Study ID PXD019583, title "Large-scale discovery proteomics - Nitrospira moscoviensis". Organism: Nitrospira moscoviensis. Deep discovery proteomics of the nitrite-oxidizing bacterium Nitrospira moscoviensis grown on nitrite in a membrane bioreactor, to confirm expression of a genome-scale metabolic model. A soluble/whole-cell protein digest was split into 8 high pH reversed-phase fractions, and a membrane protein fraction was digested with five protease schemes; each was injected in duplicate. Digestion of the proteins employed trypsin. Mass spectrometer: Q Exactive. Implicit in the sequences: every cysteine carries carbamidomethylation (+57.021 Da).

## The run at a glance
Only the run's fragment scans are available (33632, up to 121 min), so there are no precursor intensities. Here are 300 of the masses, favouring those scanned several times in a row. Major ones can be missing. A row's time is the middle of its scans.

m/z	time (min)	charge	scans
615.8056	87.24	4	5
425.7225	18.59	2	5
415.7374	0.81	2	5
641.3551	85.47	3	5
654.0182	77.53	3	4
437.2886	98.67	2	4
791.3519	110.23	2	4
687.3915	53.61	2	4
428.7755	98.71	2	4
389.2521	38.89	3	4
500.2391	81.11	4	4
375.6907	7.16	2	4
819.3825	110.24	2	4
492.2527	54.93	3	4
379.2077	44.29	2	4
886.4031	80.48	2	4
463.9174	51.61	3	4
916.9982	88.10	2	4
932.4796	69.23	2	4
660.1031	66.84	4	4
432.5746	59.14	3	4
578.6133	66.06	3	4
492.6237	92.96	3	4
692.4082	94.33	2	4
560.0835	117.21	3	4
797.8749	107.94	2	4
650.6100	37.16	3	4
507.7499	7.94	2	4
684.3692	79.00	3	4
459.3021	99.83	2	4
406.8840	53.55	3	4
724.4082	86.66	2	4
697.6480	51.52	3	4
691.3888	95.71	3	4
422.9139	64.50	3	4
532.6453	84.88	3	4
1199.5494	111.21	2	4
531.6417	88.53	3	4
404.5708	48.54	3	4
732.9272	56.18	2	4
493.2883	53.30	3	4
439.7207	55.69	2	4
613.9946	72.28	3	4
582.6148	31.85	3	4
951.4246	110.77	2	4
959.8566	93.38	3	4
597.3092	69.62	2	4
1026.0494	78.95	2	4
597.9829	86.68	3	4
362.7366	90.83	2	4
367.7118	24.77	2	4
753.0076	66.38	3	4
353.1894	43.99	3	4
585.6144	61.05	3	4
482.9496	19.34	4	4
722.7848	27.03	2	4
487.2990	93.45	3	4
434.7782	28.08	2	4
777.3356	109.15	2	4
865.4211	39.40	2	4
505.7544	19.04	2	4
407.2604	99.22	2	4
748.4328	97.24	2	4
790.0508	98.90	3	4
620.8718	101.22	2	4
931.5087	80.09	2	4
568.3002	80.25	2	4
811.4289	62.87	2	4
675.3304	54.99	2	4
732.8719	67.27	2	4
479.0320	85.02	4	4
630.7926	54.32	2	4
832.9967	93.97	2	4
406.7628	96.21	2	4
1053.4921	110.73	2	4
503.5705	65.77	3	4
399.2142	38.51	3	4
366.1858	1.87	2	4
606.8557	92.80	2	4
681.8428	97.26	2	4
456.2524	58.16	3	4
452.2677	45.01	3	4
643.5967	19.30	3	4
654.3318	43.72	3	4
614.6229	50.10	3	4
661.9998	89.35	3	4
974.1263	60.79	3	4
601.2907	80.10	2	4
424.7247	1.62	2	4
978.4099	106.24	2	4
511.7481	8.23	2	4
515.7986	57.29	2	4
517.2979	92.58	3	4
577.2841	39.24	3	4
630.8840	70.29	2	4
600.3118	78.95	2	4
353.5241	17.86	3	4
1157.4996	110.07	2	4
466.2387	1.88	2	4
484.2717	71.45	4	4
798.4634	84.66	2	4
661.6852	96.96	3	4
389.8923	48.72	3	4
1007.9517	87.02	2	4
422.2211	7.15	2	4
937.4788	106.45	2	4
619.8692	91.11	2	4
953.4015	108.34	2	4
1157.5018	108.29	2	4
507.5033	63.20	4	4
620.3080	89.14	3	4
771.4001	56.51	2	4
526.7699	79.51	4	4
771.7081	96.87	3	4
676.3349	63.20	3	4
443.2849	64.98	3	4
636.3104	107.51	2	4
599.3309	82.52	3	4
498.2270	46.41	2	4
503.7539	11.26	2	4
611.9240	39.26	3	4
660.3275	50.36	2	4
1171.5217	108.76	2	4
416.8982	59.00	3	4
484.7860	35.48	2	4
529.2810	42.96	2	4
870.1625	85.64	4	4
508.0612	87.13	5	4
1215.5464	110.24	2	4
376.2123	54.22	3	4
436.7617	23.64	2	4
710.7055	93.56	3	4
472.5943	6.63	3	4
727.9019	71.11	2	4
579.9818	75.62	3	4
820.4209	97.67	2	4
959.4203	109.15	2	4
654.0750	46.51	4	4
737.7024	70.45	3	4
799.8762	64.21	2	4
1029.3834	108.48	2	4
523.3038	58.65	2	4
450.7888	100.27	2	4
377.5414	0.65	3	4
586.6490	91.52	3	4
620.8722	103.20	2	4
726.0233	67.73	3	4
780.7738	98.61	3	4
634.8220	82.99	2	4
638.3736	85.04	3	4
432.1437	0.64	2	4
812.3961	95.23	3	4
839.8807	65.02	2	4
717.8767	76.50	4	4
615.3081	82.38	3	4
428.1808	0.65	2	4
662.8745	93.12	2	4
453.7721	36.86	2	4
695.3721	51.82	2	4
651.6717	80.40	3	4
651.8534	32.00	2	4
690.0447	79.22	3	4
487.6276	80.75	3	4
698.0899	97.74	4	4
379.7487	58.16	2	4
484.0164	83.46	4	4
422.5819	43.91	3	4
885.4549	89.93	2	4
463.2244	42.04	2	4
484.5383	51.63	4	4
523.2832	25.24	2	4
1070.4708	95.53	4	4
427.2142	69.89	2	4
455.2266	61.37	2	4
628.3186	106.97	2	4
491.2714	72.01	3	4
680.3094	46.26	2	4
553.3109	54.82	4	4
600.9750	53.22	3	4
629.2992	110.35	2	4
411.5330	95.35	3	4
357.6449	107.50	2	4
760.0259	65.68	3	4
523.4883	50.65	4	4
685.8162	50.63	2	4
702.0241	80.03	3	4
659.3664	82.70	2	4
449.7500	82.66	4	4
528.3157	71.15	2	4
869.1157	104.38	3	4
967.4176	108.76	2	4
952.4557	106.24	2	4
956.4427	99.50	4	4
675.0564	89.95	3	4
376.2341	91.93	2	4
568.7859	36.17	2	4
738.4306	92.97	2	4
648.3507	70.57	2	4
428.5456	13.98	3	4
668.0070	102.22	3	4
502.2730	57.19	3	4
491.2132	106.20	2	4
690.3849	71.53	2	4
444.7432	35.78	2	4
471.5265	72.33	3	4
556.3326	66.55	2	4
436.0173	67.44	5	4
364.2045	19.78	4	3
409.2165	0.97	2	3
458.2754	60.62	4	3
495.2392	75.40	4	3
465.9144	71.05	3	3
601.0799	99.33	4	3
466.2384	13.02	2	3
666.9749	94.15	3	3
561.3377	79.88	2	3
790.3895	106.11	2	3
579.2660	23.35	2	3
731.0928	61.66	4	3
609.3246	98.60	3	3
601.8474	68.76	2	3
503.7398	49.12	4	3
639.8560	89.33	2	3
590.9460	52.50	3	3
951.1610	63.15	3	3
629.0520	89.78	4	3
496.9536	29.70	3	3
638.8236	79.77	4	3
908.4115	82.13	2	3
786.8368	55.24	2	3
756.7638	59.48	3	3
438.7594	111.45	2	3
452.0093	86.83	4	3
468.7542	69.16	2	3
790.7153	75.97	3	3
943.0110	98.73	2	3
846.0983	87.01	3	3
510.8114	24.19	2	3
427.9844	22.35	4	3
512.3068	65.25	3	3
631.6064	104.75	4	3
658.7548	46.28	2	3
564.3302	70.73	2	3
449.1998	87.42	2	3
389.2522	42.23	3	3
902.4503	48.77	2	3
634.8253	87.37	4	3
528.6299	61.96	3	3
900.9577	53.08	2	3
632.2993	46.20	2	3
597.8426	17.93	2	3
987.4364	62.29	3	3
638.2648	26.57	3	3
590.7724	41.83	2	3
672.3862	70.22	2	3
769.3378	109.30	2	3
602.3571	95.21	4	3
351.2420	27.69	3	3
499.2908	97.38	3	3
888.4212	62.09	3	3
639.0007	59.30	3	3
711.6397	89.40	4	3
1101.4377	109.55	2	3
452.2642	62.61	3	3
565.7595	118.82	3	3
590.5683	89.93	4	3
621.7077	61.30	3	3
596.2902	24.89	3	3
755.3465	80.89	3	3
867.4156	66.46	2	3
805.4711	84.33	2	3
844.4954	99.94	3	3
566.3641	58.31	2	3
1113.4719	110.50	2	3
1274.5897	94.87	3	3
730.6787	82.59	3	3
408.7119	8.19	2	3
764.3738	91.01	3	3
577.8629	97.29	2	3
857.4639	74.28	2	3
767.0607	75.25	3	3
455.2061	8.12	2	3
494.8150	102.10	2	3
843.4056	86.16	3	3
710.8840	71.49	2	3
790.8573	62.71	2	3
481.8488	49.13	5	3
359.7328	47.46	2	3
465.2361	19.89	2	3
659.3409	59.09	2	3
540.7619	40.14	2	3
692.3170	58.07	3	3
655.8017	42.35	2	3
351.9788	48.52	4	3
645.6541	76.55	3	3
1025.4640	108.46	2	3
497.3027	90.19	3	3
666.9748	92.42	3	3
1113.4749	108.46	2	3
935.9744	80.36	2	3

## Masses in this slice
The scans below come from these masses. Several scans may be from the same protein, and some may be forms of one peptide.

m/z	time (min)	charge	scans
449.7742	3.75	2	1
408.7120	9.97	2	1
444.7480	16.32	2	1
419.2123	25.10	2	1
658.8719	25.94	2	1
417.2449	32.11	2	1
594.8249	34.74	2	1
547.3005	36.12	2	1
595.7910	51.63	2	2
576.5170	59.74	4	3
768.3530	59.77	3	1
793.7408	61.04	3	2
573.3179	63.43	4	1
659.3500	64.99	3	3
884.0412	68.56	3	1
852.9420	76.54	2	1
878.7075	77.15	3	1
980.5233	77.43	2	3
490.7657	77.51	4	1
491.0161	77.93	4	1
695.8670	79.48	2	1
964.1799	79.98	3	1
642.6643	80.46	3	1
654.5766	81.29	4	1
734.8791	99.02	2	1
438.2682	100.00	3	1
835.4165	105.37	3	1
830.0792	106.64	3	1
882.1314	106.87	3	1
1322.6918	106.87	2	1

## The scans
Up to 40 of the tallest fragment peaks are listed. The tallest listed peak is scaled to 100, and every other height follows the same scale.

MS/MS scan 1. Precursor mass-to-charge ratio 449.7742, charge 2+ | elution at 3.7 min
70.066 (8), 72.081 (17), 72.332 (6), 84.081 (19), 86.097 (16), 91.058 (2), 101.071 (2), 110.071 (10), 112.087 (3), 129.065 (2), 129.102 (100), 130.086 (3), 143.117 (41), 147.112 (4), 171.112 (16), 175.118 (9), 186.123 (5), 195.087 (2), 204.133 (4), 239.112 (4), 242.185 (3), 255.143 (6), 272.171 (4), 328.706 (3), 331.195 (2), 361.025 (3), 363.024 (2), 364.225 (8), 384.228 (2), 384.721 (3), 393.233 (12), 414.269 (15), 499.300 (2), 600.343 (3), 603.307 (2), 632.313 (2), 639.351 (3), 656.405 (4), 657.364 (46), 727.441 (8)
Labelled peaks:
m/z 175.118: y1
m/z 272.171: y2
m/z 499.300: y4
m/z 600.343: y5
m/z 657.364: y6
m/z 393.233: y7(2+)
m/z 242.185: b2
m/z 255.143: y2-NH3
m/z 639.351: y6-H2O
m/z 384.228: y7-H2O(2+)
m/z 384.721: y7-NH3(2+)
m/z 70.066: immonium P
m/z 72.081: immonium V
m/z 84.081: immonium K-NH3
m/z 86.097: immonium L/I
m/z 101.071: immonium Q
m/z 112.087: immonium R-NH3
Putative peptide: LKGTVQPR, probability 99%
From: Pyruvate:ferredoxin oxidoreductase delta subunit (PorD) (porD, A0A0K2G8I3)

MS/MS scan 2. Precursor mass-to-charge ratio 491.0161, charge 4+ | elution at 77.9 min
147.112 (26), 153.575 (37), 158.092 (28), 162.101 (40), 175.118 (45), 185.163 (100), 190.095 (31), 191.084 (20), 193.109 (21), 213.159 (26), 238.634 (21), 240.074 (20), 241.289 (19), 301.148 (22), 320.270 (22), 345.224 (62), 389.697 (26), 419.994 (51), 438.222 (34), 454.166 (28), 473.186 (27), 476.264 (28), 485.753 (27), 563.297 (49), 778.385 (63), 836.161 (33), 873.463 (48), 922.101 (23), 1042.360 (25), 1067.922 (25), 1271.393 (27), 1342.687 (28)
Labelled peaks:
m/z 175.118: y1
m/z 345.224: y3
m/z 476.264: y4
m/z 238.634: y4(2+)
m/z 563.297: y5
m/z 873.463: y9
m/z 485.753: y10(2+)
m/z 213.159: b2
m/z 158.092: y1-NH3
m/z 185.163: a2
m/z 301.148: int AAAS
Putative peptide: VLPGPEHFLPPAAASMGIR at M+1, probability 90%
From: Pyruvate:ferredoxin oxidoreductase delta subunit (PorD) (porD, A0A0K2G8I3)

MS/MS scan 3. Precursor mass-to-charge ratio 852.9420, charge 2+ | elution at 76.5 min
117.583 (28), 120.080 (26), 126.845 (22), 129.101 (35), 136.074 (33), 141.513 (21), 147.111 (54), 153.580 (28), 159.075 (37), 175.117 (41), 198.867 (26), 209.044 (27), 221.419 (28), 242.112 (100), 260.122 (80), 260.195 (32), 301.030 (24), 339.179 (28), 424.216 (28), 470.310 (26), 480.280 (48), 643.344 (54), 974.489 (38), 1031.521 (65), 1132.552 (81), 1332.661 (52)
Labelled peaks:
m/z 147.111: y1
m/z 260.195: y2
m/z 480.280: y4
m/z 643.344: y5
m/z 974.489: y8
m/z 1031.521: y9
m/z 1132.552: y10
m/z 1332.661: y12
m/z 159.075: b2
m/z 260.122: b3
m/z 129.101: y1-H2O
m/z 242.112: b3-H2O
m/z 136.074: immonium Y
Putative peptide: SATISITGPYAYGYLK, probability 99%
From: Peptide chain release factor 2 (prfB, A0A0K2GCL6)

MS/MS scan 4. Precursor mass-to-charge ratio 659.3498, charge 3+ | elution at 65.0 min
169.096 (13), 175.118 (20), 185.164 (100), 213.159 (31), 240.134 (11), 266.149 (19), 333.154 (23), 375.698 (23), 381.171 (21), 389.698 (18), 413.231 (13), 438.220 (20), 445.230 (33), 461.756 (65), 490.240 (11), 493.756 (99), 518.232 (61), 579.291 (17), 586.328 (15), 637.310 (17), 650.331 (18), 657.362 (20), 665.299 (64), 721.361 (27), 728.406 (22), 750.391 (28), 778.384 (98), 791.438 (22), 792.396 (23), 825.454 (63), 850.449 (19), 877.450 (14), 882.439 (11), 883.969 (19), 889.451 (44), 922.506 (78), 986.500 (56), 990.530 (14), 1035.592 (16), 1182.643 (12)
Labelled peaks:
m/z 175.118: y1
m/z 579.291: y5
m/z 650.331: y6
m/z 721.361: y7
m/z 792.396: y8
m/z 889.451: y9
m/z 445.230: y9(2+)
m/z 986.500: y10
m/z 493.756: y10(2+)
m/z 882.439: y17(2+)
m/z 213.159: b2
m/z 877.450: b8
m/z 990.530: b9
m/z 586.328: y6-CH4SO
m/z 657.362: y7-CH4SO
m/z 728.406: y8-CH4SO
m/z 825.454: y9-CH4SO
m/z 413.231: y9-CH4SO(2+)
m/z 922.506: y10-CH4SO
m/z 461.756: y10-CH4SO(2+)
m/z 1035.592: y11-CH4SO
m/z 850.449: y17-CH4SO(2+)
m/z 185.164: a2
m/z 240.134: int PAA
m/z 266.149: int PPA
m/z 381.171: int PGPE
m/z 518.232: int PGPEH
m/z 665.299: int PGPEHF
Putative peptide: VLPGPEHFLPPAAASM[+15.9949]GIR, probability 99%
From: Pyruvate:ferredoxin oxidoreductase delta subunit (PorD) (porD, A0A0K2G8I3)

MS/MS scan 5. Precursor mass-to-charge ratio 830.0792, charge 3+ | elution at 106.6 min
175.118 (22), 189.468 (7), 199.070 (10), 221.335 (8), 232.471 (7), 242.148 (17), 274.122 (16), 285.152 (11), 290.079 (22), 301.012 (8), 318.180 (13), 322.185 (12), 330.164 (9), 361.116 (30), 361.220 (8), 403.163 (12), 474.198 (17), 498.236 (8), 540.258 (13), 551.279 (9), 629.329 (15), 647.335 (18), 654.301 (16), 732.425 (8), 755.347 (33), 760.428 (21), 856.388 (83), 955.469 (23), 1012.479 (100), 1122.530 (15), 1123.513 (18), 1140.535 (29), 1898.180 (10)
Labelled peaks:
m/z 175.118: y1
m/z 322.185: y2
m/z 540.258: y4
m/z 654.301: y5
m/z 755.347: y6
m/z 856.388: y7
m/z 955.469: y8
m/z 1012.479: y9
m/z 1140.535: y10
m/z 318.180: b3
m/z 647.335: b6
m/z 760.428: b7
m/z 498.236: y9-NH3(2+)
m/z 1122.530: y10-H2O
m/z 1123.513: y10-NH3
m/z 629.329: b6-H2O
m/z 732.425: a7
m/z 242.148: int LQ
m/z 274.122: int LC
m/z 285.152: int QGV
m/z 290.079: int CE
m/z 330.164: int LTD
m/z 361.116: int CEA
m/z 403.163: int LCE
m/z 474.198: int LCEA
Putative peptide: FGLTDLILCEALQGVTTNSMFR at M+2, probability 90%
From: Ribonuclease VapC (vapC, A0A0K2GGQ0)

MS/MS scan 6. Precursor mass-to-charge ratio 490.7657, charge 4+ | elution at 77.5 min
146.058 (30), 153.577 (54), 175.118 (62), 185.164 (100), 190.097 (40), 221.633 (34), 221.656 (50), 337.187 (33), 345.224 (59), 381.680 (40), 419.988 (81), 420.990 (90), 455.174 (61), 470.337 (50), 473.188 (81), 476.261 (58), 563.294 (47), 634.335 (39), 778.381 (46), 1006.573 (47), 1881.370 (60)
Compared with scan 4, this peptide measures about 15.99 Da lighter. Shared peaks include that scan's y1. Shifted by that mass: scan 4's y5 to 563.294, y6 to 634.335.
Labelled peaks:
m/z 175.118: y1
m/z 345.224: y3
m/z 476.261: y4
m/z 563.294: y5
m/z 634.335: y6
m/z 185.164: a2
m/z 337.187: int PPAA
Putative peptide: VLPGPEHFLPPAAASMGIR, probability 90%
From: Pyruvate:ferredoxin oxidoreductase delta subunit (PorD) (porD, A0A0K2G8I3)

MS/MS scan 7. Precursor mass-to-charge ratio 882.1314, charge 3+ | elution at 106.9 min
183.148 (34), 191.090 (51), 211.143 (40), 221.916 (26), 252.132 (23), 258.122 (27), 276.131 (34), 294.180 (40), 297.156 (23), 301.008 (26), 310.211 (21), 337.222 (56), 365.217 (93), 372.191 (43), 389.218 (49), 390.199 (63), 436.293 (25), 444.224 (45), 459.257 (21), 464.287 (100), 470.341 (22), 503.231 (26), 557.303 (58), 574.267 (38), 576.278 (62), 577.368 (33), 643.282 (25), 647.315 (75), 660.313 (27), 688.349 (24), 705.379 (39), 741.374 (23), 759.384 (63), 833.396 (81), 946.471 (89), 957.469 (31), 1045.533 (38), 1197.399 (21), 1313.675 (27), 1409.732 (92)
Labelled peaks:
m/z 390.199: y3
m/z 576.278: y4
m/z 647.315: y5
m/z 833.396: y6
m/z 946.471: y7
m/z 1045.533: y8
m/z 1409.732: y12
m/z 705.379: y12(2+)
m/z 276.131: b2
m/z 389.218: b3
m/z 258.122: b2-H2O
m/z 372.191: b3-NH3
m/z 503.231: b4-NH3
m/z 574.267: b5-NH3
m/z 660.313: b6-H2O
m/z 759.384: b7-H2O
m/z 957.469: b9-H2O
m/z 183.148: int PL-CO
m/z 211.143: int PL
m/z 252.132: int PGP
m/z 310.211: int PLV
m/z 365.217: int PGPL
m/z 459.257: int PTIF
m/z 464.287: int PGPLV
m/z 577.368: int PGPLVL
Putative peptide: QFLMASVPTIFPGPLVLWAWNEK, probability 90%
From: Pyruvate:ferredoxin oxidoreductase delta subunit (PorD) (porD, A0A0K2G8I3)

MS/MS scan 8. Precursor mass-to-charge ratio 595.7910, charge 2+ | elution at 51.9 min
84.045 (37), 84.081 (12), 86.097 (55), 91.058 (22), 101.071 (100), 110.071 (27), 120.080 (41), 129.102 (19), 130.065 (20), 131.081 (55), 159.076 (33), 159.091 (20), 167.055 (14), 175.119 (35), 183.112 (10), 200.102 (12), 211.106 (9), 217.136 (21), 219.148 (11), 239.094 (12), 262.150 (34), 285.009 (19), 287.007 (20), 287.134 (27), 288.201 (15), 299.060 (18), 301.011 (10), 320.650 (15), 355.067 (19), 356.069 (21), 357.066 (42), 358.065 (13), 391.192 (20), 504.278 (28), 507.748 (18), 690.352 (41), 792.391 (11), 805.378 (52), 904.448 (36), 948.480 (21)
Labelled peaks:
m/z 175.119: y1
m/z 262.150: y2
m/z 391.192: y3
m/z 504.278: y4
m/z 690.352: y5
m/z 805.378: y6
m/z 904.448: y7
m/z 159.076: b2
m/z 287.134: b3
m/z 507.748: y8-H2O(2+)
m/z 131.081: a2
m/z 200.102: int AQ
m/z 84.045: immonium E-H2O
m/z 86.097: immonium L/I
m/z 101.071: immonium Q
m/z 159.091: immonium W
Putative peptide: SAQVDWLESR, probability 99%
From: Ribonuclease VapC (vapC, A0A0K2GGQ0)

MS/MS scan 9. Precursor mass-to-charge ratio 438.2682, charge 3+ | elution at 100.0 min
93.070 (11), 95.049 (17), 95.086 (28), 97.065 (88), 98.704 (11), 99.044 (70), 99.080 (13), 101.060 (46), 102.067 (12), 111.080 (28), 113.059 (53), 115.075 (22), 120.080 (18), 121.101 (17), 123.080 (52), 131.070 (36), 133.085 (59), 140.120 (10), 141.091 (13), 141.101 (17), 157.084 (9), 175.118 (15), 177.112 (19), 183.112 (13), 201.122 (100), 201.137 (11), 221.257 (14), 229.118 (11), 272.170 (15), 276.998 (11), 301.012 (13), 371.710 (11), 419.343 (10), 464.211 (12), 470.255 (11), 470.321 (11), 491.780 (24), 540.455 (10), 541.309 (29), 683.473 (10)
Labelled peaks: no assignments
Putative peptide: not identified

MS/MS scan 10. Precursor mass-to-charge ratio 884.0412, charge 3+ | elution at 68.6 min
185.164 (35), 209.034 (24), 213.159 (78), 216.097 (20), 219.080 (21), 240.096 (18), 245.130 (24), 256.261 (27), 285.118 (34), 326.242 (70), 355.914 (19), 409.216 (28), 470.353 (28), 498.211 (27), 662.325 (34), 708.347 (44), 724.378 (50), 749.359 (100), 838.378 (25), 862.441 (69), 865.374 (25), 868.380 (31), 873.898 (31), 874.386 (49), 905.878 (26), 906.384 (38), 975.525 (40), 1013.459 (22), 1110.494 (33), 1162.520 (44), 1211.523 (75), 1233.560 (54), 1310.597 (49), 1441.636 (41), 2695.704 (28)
Labelled peaks:
m/z 409.216: y3
m/z 724.378: y6
m/z 1162.520: y10
m/z 1233.560: y11
m/z 905.878: y16(2+)
m/z 216.097: b3
m/z 285.118: b4-H2O
m/z 906.384: y16(2+)+i
Putative peptide: GGTSCYTIAM[+15.9949]CAQAGHEDAMLSFR, probability 90%
From: Pyruvate:ferredoxin oxidoreductase delta subunit (PorD) (porD, A0A0K2G8I3)

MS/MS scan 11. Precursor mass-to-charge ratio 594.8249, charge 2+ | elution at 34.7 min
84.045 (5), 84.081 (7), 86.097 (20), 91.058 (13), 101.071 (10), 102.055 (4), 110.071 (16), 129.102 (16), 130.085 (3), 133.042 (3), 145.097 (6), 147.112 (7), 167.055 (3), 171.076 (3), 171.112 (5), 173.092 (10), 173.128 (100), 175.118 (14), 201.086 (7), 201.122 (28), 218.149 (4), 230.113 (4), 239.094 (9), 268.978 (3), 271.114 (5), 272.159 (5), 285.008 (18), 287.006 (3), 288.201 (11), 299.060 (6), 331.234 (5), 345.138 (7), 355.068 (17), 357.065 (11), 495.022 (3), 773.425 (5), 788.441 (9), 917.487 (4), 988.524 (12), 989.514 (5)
Labelled peaks:
m/z 147.112: y1
m/z 218.149: y2
m/z 331.234: y3
m/z 788.441: y7
m/z 917.487: y8
m/z 988.524: y9
m/z 201.122: b2
m/z 272.159: b3
m/z 129.102: y1-H2O
m/z 130.085: y1-NH3
m/z 173.128: a2
m/z 171.112: int VA
m/z 173.092: int AE-CO
m/z 201.086: int AE
m/z 345.138: int SEQ
m/z 84.045: immonium E-H2O
m/z 84.081: immonium K-NH3
m/z 86.097: immonium L/I
m/z 101.071: immonium Q
m/z 102.055: immonium E
Putative peptide: TVAESEQLLAK, probability 99%
From: DUF948 domain-containing protein (NITMOv2_3431, A0A0K2GFT8)

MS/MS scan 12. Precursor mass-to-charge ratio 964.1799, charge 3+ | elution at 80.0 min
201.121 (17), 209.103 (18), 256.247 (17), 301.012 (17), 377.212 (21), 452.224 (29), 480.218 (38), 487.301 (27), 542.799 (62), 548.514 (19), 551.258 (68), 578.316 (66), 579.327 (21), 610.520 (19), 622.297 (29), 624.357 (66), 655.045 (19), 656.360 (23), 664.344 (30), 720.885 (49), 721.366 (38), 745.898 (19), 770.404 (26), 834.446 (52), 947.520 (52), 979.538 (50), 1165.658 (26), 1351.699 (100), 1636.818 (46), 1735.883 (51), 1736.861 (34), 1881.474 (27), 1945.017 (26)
Labelled peaks:
m/z 487.301: y4
m/z 624.357: y5
m/z 979.538: y8
m/z 1165.658: y10
m/z 1351.699: y12
m/z 1636.818: y15
m/z 1735.883: y16
m/z 480.218: b5
m/z 551.258: b6
m/z 622.297: b7
m/z 721.366: b8
m/z 834.446: b9
m/z 947.520: b10
m/z 542.799: b11(2+)
m/z 578.316: b12(2+)
m/z 656.360: b14(2+)
m/z 720.885: b15(2+)
m/z 770.404: b16(2+)
m/z 452.224: a5
m/z 209.103: int HA
Putative peptide: GGVEHAAVLLHAVGEVGESVQQVHNVVR, probability 99%
From: DUF948 domain-containing protein (NITMOv2_3431, A0A0K2GFT8)

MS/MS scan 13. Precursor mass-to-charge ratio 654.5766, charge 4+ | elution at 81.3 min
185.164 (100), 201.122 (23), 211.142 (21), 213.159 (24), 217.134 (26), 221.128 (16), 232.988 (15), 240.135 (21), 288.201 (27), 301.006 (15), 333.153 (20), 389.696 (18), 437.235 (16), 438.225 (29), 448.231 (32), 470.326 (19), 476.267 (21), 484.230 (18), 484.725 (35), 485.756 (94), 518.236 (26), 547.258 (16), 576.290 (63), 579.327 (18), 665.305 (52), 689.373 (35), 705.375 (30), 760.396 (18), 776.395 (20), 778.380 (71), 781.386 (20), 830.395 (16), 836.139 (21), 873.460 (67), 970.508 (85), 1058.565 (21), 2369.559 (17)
Labelled peaks:
m/z 288.201: y2
m/z 476.267: y4
m/z 705.375: y7
m/z 776.395: y8
m/z 873.460: y9
m/z 437.235: y9(2+)
m/z 970.508: y10
m/z 485.756: y10(2+)
m/z 1058.565: y20(2+)
m/z 760.396: y21(3+)
m/z 240.135: int PAA
m/z 518.236: int PGPEH
m/z 665.305: int PGPEHF
Putative peptide: MSDYRVLPGPEHFLPPAAASMGIR at M+3, probability 90%
From: Pyruvate:ferredoxin oxidoreductase delta subunit (PorD) (porD, A0A0K2G8I3)

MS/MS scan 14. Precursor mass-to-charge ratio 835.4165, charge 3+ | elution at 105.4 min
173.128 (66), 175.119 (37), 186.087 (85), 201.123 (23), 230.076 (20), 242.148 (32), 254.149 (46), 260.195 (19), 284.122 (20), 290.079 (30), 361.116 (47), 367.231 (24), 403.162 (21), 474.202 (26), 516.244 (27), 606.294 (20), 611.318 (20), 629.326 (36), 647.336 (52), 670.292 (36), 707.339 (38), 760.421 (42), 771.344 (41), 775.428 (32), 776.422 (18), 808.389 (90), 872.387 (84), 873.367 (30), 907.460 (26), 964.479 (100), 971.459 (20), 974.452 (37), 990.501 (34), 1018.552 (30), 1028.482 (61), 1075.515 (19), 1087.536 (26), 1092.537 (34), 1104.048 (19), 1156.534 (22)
Labelled peaks:
m/z 175.119: y1
m/z 670.292: y5
m/z 771.344: y6
m/z 872.387: y7
m/z 971.459: y8
m/z 1028.482: y9
m/z 1156.534: y10
m/z 647.336: b6
m/z 760.421: b7
m/z 606.294: y5-CH4SO
m/z 808.389: y7-CH4SO
m/z 907.460: y8-CH4SO
m/z 964.479: y9-CH4SO
m/z 1092.537: y10-CH4SO
m/z 516.244: b5-H2O
m/z 629.326: b6-H2O
m/z 361.116: int CEA
m/z 403.162: int LCE
m/z 474.202: int LCEA
Putative peptide: FGLTDLILCEALQGVTTNSM[+15.9949]FR at M+2, probability 90%
From: Ribonuclease VapC (vapC, A0A0K2GGQ0)

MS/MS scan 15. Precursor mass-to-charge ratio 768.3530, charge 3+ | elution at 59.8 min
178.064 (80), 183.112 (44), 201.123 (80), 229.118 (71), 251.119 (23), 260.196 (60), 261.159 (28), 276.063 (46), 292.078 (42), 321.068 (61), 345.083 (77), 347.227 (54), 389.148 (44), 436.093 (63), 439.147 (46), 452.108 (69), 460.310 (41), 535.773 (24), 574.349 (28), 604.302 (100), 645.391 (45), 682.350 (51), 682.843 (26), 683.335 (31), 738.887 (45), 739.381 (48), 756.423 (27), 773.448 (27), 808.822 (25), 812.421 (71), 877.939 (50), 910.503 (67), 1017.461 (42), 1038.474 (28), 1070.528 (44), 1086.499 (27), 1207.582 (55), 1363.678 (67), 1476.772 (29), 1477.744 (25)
Labelled peaks:
m/z 260.196: y2
m/z 347.227: y3
m/z 460.310: y4
m/z 574.349: y5
m/z 645.391: y6
m/z 773.448: y7
m/z 910.503: y8
m/z 1070.528: y9
m/z 535.773: y9(2+)
m/z 1207.582: y10
m/z 604.302: y10(2+)
m/z 1363.678: y12
m/z 682.350: y12(2+)
m/z 1476.772: y13
m/z 738.887: y13(2+)
m/z 812.421: y14(2+)
m/z 877.939: y15(2+)
m/z 229.118: b2
m/z 389.148: b3
m/z 756.423: y7-NH3
m/z 201.123: a2
m/z 261.159: int FI
m/z 276.063: int DC
m/z 292.078: int CM
m/z 321.068: int CC
m/z 436.093: int DCC
m/z 439.147: int CMF
m/z 452.108: int CCM
Putative peptide: IDCCMFIGVHCHQANLSLK, probability 99%
From: Pyruvate:ferredoxin oxidoreductase delta subunit (PorD) (porD, A0A0K2G8I3)

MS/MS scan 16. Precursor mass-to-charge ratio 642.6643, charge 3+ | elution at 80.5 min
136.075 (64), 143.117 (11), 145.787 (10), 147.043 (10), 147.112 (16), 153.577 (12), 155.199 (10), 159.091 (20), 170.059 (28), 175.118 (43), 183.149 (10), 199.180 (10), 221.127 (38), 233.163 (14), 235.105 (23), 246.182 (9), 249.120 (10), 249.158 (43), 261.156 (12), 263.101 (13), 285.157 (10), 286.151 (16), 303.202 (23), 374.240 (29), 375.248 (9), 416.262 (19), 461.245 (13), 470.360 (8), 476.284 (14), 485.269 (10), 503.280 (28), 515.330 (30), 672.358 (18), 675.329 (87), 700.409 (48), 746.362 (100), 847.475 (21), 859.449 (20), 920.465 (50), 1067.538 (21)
Labelled peaks:
m/z 147.112: y1
m/z 246.182: y2
m/z 303.202: y3
m/z 374.240: y4
m/z 503.280: y5
m/z 675.329: y7
m/z 746.362: y8
m/z 859.449: y9
m/z 249.120: b2
m/z 476.284: b4
m/z 920.465: b8
m/z 1067.538: b9
m/z 485.269: y5-H2O
m/z 221.127: a2
m/z 233.163: int FL-CO
m/z 235.105: int DF-CO
m/z 261.156: int FL
m/z 263.101: int DF
Putative peptide: TFKVDTLDFLAGDEAGVK, probability 99%
From: Peptide chain release factor 2 (prfB, A0A0K2GCL6)

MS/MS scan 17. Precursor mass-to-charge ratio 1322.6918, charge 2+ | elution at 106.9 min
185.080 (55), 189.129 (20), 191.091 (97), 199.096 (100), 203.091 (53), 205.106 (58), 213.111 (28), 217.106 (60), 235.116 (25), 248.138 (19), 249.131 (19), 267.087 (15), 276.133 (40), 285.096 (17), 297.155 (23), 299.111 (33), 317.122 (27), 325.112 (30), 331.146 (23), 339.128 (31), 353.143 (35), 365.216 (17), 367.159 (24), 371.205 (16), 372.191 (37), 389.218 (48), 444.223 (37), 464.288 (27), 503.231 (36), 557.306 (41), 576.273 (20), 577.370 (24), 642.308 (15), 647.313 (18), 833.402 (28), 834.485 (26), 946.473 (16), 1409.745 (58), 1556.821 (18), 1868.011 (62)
Same neutral mass as scan 7, at another charge and at about the same time. Recurring here: that scan's b2, b3, y4, y5, y6, y7 and y12.
Labelled peaks:
m/z 576.273: y4
m/z 647.313: y5
m/z 833.402: y6
m/z 946.473: y7
m/z 1409.745: y12
m/z 1556.821: y13
m/z 1868.011: y16
m/z 276.133: b2
m/z 389.218: b3
m/z 371.205: b3-H2O
m/z 372.191: b3-NH3
m/z 503.231: b4-NH3
m/z 248.138: a2
m/z 365.216: int PGPL
m/z 464.288: int PGPLV
m/z 577.370: int PGPLVL
Putative peptide: QFLMASVPTIFPGPLVLWAWNEK, probability 90%
From: Pyruvate:ferredoxin oxidoreductase delta subunit (PorD) (porD, A0A0K2G8I3)

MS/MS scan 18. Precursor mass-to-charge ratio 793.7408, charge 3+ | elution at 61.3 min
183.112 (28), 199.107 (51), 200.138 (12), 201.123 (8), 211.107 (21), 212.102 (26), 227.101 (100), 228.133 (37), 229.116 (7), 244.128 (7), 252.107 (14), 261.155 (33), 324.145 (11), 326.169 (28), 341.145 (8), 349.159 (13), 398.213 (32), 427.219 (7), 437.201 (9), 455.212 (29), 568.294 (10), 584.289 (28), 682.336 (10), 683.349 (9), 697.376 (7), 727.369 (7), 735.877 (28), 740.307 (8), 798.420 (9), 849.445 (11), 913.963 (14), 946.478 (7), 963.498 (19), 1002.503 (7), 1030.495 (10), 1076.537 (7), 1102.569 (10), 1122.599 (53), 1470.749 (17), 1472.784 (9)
Labelled peaks:
m/z 261.155: y2
m/z 398.213: y3
m/z 584.289: y4
m/z 697.376: y5
m/z 798.420: y6
m/z 1122.599: y9
m/z 1470.749: y12
m/z 735.877: y12(2+)
m/z 849.445: y14(2+)
m/z 913.963: y15(2+)
m/z 963.498: y16(2+)
m/z 1076.537: y18(2+)
m/z 228.133: b2
m/z 682.336: b6
m/z 244.128: y2-NH3
m/z 727.369: y12-NH3(2+)
m/z 211.107: b2-NH3
m/z 437.201: b4-NH3
m/z 200.138: a2
m/z 199.107: int PE-CO
m/z 201.123: int EV-CO
m/z 212.102: int NP
m/z 227.101: int PE
m/z 229.116: int EV
m/z 252.107: int NH
m/z 324.145: int WH
m/z 326.169: int PEV
m/z 341.145: int NPE
m/z 349.159: int PNH
m/z 455.212: int PEVE
m/z 568.294: int PEVEI
Putative peptide: INPEVEINPNHPNLTIWHNK, probability 99%
From: Pyruvate:ferredoxin oxidoreductase delta subunit (PorD) (porD, A0A0K2G8I3)

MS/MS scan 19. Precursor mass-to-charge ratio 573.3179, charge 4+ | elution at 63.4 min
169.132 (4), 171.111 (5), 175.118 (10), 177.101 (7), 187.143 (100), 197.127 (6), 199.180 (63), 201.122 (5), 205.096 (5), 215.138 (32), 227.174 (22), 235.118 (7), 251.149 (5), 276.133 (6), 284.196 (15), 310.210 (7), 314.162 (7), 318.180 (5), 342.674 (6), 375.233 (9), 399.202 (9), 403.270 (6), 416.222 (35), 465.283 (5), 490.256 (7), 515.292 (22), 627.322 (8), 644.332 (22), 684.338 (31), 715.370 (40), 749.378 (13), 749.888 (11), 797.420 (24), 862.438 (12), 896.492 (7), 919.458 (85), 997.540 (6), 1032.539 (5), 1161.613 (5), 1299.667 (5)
Labelled peaks:
m/z 175.118: y1
m/z 375.233: y3
m/z 490.256: y4
m/z 627.322: y5
m/z 314.162: y5(2+)
m/z 684.338: y6
m/z 342.674: y6(2+)
m/z 797.420: y7
m/z 896.492: y8
m/z 997.540: y9
m/z 1299.667: y13
m/z 749.378: y15(2+)
m/z 215.138: b2
m/z 197.127: b2-H2O
m/z 310.210: b3-H2O
m/z 187.143: a2
m/z 171.111: int LG
m/z 201.122: int TV
m/z 235.118: int HP
m/z 251.149: int LH
m/z 465.283: int TLLH
Putative peptide: TLITLLHPTSGSATVLGHDTVR at M+1, probability 90%
From: Daunorubicin/doxorubicin resistance ATP-binding protein DrrA (drrA, A0A0K2G7I3)
Likely interfering peptide: LLGFAEVPGSR, charge 2, m/z 573.32; its peaks: b2 227.174, b3 284.196, y4 416.222, y5 515.292, y6 644.332, y7 715.370, y8 862.438, y9 919.458, y10 1032.539

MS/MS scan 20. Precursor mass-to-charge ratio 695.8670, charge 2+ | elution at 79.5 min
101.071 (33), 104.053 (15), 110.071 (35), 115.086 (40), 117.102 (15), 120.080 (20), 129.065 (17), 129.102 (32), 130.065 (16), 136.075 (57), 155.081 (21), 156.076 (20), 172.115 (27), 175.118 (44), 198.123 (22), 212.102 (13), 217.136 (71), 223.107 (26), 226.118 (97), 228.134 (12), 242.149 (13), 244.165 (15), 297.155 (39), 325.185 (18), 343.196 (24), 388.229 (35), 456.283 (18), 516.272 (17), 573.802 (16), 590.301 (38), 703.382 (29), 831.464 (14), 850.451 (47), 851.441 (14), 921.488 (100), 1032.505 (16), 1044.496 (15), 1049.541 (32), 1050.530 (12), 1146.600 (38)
Labelled peaks:
m/z 175.118: y1
m/z 590.301: y4
m/z 703.382: y5
m/z 850.451: y6
m/z 921.488: y7
m/z 1049.541: y8
m/z 1146.600: y9
m/z 573.802: y9(2+)
m/z 516.272: y8-H2O(2+)
m/z 217.136: a2
m/z 198.123: int PQ-CO
m/z 226.118: int PQ
m/z 297.155: int PQA
m/z 325.185: int ITQ-H2O
m/z 343.196: int ITQ
m/z 101.071: immonium Q
m/z 104.053: immonium M
m/z 120.080: immonium F
Putative peptide: MIPQAFITQWR, probability 99%
From: Nucleotidyl transferase AbiEii/AbiGii toxin family protein (NITMOv2_3122, A0A0K2GEZ1)

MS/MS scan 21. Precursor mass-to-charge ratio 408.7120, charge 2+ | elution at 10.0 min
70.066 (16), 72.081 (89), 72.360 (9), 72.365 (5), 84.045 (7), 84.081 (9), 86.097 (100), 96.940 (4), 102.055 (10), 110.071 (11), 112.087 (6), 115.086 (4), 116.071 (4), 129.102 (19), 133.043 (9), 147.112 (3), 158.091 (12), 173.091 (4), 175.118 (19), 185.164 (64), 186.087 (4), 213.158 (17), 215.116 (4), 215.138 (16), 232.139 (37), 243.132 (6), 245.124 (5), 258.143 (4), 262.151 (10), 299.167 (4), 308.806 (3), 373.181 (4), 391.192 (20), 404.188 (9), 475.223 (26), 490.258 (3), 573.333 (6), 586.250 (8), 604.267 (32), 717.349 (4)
Labelled peaks:
m/z 175.118: y1
m/z 232.139: y2
m/z 404.188: y4
m/z 475.223: y5
m/z 604.267: y6
m/z 717.349: y7
m/z 213.158: b2
m/z 158.091: y1-NH3
m/z 586.250: y6-H2O
m/z 185.164: a2
m/z 215.138: int LE-CO
m/z 243.132: int LE
m/z 72.081: immonium V
m/z 84.045: immonium E-H2O
m/z 86.097: immonium L/I
m/z 102.055: immonium E
m/z 112.087: immonium R-NH3
Putative peptide: VLEAGDGR, probability 99%
From: Response regulator, CheY like (NITMOv2_2436, A0A0K2GDA1)

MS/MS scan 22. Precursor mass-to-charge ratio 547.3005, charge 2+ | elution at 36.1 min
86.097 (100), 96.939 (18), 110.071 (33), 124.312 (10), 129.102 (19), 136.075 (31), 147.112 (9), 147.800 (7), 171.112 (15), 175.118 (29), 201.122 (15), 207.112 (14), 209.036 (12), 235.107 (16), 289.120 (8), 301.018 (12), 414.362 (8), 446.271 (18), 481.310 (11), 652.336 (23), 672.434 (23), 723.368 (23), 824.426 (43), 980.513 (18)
Labelled peaks:
m/z 175.118: y1
m/z 652.336: y5
m/z 723.368: y6
m/z 824.426: y7
m/z 980.513: y9
m/z 171.112: b2
m/z 201.122: int VT
m/z 86.097: immonium L/I
m/z 136.075: immonium Y
Putative peptide: LGVTANTVYR, probability 99%
From: HTH cro/C1-type domain-containing protein (NITMOv2_1394, A0A0K2GA19)

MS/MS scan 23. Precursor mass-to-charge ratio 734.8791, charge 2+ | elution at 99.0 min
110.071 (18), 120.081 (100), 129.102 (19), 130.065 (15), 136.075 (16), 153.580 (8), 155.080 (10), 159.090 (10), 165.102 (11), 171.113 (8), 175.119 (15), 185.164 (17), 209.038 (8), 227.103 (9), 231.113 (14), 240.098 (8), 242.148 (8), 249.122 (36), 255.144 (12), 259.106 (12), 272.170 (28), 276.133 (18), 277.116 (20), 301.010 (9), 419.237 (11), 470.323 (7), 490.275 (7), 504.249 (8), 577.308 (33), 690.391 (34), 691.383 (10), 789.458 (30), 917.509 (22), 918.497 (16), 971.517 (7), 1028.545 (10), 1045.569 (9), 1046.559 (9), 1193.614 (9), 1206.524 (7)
Labelled peaks:
m/z 175.119: y1
m/z 272.170: y2
m/z 419.237: y3
m/z 490.275: y4
m/z 577.308: y5
m/z 690.391: y6
m/z 789.458: y7
m/z 917.509: y8
m/z 1045.569: y9
m/z 277.116: b2
m/z 255.144: y2-NH3
m/z 1028.545: y9-NH3
m/z 259.106: b2-H2O
m/z 249.122: a2
m/z 276.133: int FQ
m/z 120.081: immonium F
Putative peptide: EFFQQVLSAFPR, probability 99%
From: Deoxyribodipyrimidine photo-lyase (phrA, A0A0K2G6U9)

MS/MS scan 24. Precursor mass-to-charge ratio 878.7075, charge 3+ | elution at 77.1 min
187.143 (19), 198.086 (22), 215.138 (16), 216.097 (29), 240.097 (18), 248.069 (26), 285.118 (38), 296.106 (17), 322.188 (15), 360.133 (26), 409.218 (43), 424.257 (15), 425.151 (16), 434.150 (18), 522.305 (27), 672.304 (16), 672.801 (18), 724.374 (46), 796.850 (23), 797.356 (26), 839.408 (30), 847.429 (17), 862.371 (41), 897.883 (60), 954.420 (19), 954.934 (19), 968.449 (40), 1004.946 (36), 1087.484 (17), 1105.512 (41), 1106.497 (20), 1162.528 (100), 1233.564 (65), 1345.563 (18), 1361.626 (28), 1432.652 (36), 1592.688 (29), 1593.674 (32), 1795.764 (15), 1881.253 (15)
Relative to scan 10, this peptide measures about 16.00 Da lighter. Recurring here: that scan's b3, y3, y6, y10 and y11. Moved by the same mass, divided by the ion's charge: scan 10's y16(2+) to 897.883.
Labelled peaks:
m/z 322.188: y2
m/z 409.218: y3
m/z 522.305: y4
m/z 724.374: y6
m/z 839.408: y7
m/z 968.449: y8
m/z 1105.512: y9
m/z 1162.528: y10
m/z 1233.564: y11
m/z 1361.626: y12
m/z 1432.652: y13
m/z 1592.688: y14
m/z 796.850: y14(2+)
m/z 862.371: y15(2+)
m/z 897.883: y16(2+)
m/z 954.420: y17(2+)
m/z 1004.946: y18(2+)
m/z 216.097: b3
m/z 1087.484: y9-H2O
m/z 672.304: y12-H2O(2+)
m/z 672.801: y12-NH3(2+)
m/z 198.086: b3-H2O
m/z 285.118: b4-H2O
m/z 187.143: int TI-CO
m/z 215.138: int TI
m/z 248.069: int SC
m/z 360.133: int CAQ
m/z 434.150: int AMCA
m/z 797.356: y14(2+)+i
Putative peptide: GGTSCYTIAMCAQAGHEDAMLSFR, probability 99%
From: Pyruvate:ferredoxin oxidoreductase delta subunit (PorD) (porD, A0A0K2G8I3)

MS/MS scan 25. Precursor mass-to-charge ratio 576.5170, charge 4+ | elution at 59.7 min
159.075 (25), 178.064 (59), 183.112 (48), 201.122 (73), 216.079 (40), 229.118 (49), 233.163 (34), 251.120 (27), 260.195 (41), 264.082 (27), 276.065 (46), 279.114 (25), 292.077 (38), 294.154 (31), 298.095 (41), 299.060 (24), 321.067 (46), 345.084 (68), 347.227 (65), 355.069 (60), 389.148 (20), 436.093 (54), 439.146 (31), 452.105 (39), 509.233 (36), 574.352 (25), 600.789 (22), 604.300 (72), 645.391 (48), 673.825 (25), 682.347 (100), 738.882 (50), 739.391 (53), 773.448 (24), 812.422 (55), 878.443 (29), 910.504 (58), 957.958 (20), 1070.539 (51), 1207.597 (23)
The same neutral mass as scan 15, at another charge and at about the same time. Recurring here: that scan's y7, y8, y9, y10, y10(2+), y12(2+), y13(2+) and y14(2+).
Labelled peaks:
m/z 260.195: y2
m/z 347.227: y3
m/z 574.352: y5
m/z 645.391: y6
m/z 773.448: y7
m/z 910.504: y8
m/z 1070.539: y9
m/z 1207.597: y10
m/z 604.300: y10(2+)
m/z 682.347: y12(2+)
m/z 738.882: y13(2+)
m/z 812.422: y14(2+)
m/z 957.958: y16(2+)
m/z 229.118: b2
m/z 389.148: b3
m/z 673.825: y12-NH3(2+)
m/z 201.122: a2
m/z 251.120: int MF-CO
m/z 264.082: int CM-CO
m/z 276.065: int DC
m/z 279.114: int MF
m/z 292.077: int CM
m/z 294.154: int GVH
m/z 298.095: int HC
m/z 321.067: int CC
m/z 436.093: int DCC
m/z 439.146: int CMF
m/z 452.105: int CCM
Putative peptide: IDCCMFIGVHCHQANLSLK, probability 99%
From: Pyruvate:ferredoxin oxidoreductase delta subunit (PorD) (porD, A0A0K2G8I3)

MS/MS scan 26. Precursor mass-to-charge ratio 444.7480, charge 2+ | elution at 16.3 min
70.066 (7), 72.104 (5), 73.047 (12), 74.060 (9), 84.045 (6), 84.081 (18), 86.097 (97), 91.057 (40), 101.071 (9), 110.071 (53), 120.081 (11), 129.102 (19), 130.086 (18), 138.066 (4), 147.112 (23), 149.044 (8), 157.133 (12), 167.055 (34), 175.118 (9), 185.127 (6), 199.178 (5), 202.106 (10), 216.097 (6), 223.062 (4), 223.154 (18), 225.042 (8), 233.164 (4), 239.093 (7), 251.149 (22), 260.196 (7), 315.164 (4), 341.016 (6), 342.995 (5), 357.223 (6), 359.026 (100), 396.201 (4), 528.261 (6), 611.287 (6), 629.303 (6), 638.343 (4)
Labelled peaks:
m/z 147.112: y1
m/z 260.196: y2
m/z 638.343: y5
m/z 251.149: b2
m/z 528.261: b4
m/z 629.303: b5
m/z 129.102: y1-H2O
m/z 130.086: y1-NH3
m/z 396.201: b3-H2O
m/z 611.287: b5-H2O
m/z 223.154: a2
m/z 216.097: int NT
m/z 74.060: immonium T
m/z 84.081: immonium K-NH3
m/z 86.097: immonium L/I
m/z 110.071: immonium H
Putative peptide: HLYNTLK, probability 99%
From: Pyruvate:ferredoxin oxidoreductase delta subunit (PorD) (porD, A0A0K2G8I3)

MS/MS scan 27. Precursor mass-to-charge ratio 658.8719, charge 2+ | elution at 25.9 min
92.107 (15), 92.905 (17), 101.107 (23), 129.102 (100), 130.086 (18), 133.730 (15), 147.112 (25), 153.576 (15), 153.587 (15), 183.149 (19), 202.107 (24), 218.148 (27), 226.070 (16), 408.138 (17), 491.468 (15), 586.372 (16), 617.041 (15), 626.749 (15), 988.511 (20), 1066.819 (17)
Against scan 11, this peptide measures about 128.09 Da heavier. Recurring here: scan 11's y1, y2 and y9.
Labelled peaks:
m/z 147.112: y1
m/z 218.148: y2
m/z 988.511: y9
m/z 129.102: y1-H2O
m/z 130.086: y1-NH3
m/z 101.107: a1
Putative peptide: KTVAESEQLLAK, probability 90%
From: DUF948 domain-containing protein (NITMOv2_3431, A0A0K2GFT8)

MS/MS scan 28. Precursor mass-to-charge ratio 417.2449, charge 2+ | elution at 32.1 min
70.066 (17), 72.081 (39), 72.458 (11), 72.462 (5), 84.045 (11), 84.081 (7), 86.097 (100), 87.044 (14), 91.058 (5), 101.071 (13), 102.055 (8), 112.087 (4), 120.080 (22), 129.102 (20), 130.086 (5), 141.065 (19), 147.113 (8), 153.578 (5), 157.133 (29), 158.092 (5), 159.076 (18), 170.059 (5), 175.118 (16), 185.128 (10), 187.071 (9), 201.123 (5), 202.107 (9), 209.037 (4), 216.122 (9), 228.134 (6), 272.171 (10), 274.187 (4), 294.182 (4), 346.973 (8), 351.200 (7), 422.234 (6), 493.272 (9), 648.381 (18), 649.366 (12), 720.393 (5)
Labelled peaks:
m/z 147.113: y1
m/z 294.182: y2
m/z 351.200: y3
m/z 422.234: y4
m/z 493.272: y5
m/z 649.366: y7
m/z 720.393: y8
m/z 185.128: b2
m/z 129.102: y1-H2O
m/z 130.086: y1-NH3
m/z 157.133: a2
m/z 228.134: int AGV
m/z 72.081: immonium V
m/z 84.081: immonium K-NH3
m/z 86.097: immonium L/I
m/z 120.080: immonium F
Putative peptide: LAGVAAGFK, probability 99%
From: DUF948 domain-containing protein (NITMOv2_3431, A0A0K2GFT8)

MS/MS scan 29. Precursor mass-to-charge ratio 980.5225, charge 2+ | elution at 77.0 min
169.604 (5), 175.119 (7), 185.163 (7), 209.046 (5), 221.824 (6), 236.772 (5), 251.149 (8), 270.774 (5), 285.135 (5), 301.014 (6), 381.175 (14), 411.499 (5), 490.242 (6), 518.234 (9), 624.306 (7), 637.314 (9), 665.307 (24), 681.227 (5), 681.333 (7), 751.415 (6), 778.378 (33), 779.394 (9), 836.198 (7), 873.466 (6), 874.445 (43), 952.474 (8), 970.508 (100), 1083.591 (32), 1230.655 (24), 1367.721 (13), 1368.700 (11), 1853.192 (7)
Relative to scan 4, this peptide measures about 16.00 Da lighter. The peaks in common include that scan's y1. Moved by the same mass, divided by the ion's charge: scan 4's y9 to 873.466, y10 to 970.508, y17(2+) to 874.445.
Labelled peaks:
m/z 175.119: y1
m/z 873.466: y9
m/z 970.508: y10
m/z 1083.591: y11
m/z 1230.655: y12
m/z 1367.721: y13
m/z 874.445: y17(2+)
m/z 185.163: a2
m/z 285.135: int HF
m/z 381.175: int PGPE
m/z 518.234: int PGPEH
m/z 624.306: int PEHFL
Putative peptide: VLPGPEHFLPPAAASMGIR, probability 90%
From: Pyruvate:ferredoxin oxidoreductase delta subunit (PorD) (porD, A0A0K2G8I3)

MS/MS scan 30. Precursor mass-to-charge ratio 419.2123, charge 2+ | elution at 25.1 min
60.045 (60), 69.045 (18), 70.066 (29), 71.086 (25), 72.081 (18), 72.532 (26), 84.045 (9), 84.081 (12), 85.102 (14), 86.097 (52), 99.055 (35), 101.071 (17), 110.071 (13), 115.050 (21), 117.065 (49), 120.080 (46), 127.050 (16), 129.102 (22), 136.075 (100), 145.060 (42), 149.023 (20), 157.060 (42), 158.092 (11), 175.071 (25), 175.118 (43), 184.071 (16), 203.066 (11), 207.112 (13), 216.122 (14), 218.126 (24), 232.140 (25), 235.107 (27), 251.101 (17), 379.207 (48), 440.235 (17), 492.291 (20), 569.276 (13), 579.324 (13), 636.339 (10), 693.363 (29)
Labelled peaks:
m/z 175.118: y1
m/z 232.140: y2
m/z 379.207: y3
m/z 492.291: y4
m/z 579.324: y5
m/z 636.339: y6
m/z 693.363: y7
m/z 145.060: b2
m/z 158.092: y1-NH3
m/z 127.050: b2-H2O
m/z 184.071: b3-H2O
m/z 117.065: a2
m/z 60.045: immonium S
m/z 86.097: immonium L/I
m/z 120.080: immonium F
Putative peptide: GSGGSLFGR, probability 99%
From: DUF948 domain-containing protein (NITMOv2_3431, A0A0K2GFT8)

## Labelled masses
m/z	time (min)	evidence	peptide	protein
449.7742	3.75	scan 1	LKGTVQPR	porD
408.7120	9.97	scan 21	VLEAGDGR	Response regulator, CheY like (A0A0K2GDA1)
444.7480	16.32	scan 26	HLYNTLK	porD
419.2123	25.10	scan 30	GSGGSLFGR	DUF948 domain-containing protein (A0A0K2GFT8)
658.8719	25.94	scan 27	KTVAESEQLLAK	DUF948 domain-containing protein (A0A0K2GFT8)
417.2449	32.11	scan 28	LAGVAAGFK	DUF948 domain-containing protein (A0A0K2GFT8)
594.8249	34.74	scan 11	TVAESEQLLAK	DUF948 domain-containing protein (A0A0K2GFT8)
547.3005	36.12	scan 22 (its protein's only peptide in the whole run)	LGVTANTVYR	HTH cro/C1-type domain-containing protein (A0A0K2GA19) (rests on one peptide)
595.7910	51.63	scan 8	SAQVDWLESR	vapC
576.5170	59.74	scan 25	IDCCMFIGVHCHQANLSLK	porD
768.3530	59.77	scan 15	IDCCMFIGVHCHQANLSLK	porD
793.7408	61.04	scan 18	INPEVEINPNHPNLTIWHNK	porD
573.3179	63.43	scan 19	TLITLLHPTSGSATVLGHDTVR at M+1	drrA
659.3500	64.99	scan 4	VLPGPEHFLPPAAASM[+15.9949]GIR	porD
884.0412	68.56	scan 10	GGTSCYTIAM[+15.9949]CAQAGHEDAMLSFR	porD
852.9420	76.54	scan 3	SATISITGPYAYGYLK	prfB
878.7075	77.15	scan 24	GGTSCYTIAMCAQAGHEDAMLSFR	porD
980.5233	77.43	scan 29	VLPGPEHFLPPAAASMGIR	porD
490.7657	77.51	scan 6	VLPGPEHFLPPAAASMGIR	porD
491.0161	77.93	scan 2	VLPGPEHFLPPAAASMGIR at M+1	porD
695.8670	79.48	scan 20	MIPQAFITQWR	Nucleotidyl transferase AbiEii/AbiGii toxin family protein (A0A0K2GEZ1)
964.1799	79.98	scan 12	GGVEHAAVLLHAVGEVGESVQQVHNVVR	DUF948 domain-containing protein (A0A0K2GFT8)
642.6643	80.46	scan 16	TFKVDTLDFLAGDEAGVK	prfB
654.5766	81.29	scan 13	MSDYRVLPGPEHFLPPAAASMGIR at M+3	porD
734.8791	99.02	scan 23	EFFQQVLSAFPR	phrA
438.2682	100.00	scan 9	unknown	-
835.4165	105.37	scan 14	FGLTDLILCEALQGVTTNSM[+15.9949]FR at M+2	vapC
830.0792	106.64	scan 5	FGLTDLILCEALQGVTTNSMFR at M+2	vapC
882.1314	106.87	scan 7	QFLMASVPTIFPGPLVLWAWNEK	porD
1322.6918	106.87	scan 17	QFLMASVPTIFPGPLVLWAWNEK	porD

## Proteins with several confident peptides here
- Scans 1, 2, 4, 6, 7, 10, 13, 15, 17, 18, 24, 25, 26 and 29: 8 peptides of Pyruvate:ferredoxin oxidoreductase delta subunit (PorD) (porD, A0A0K2G8I3). These scans cover residues 1-24, 50-72, 82-88, 112-150, 154-177 and 194-201 of its 210 residues.
- Scans 3 and 16: 2 peptides of Peptide chain release factor 2 (prfB, A0A0K2GCL6). These scans cover residues 156-189 of its 381 residues.
- Scans 5, 8 and 14: 2 peptides of Ribonuclease VapC (vapC, A0A0K2GGQ0). These scans cover residues 18-27 and 33-54 of its 131 residues.
- Scans 11, 12, 27, 28 and 30: 5 peptides of DUF948 domain-containing protein (NITMOv2_3431, A0A0K2GFT8). These scans cover residues 31-42 and 70-115 of its 135 residues.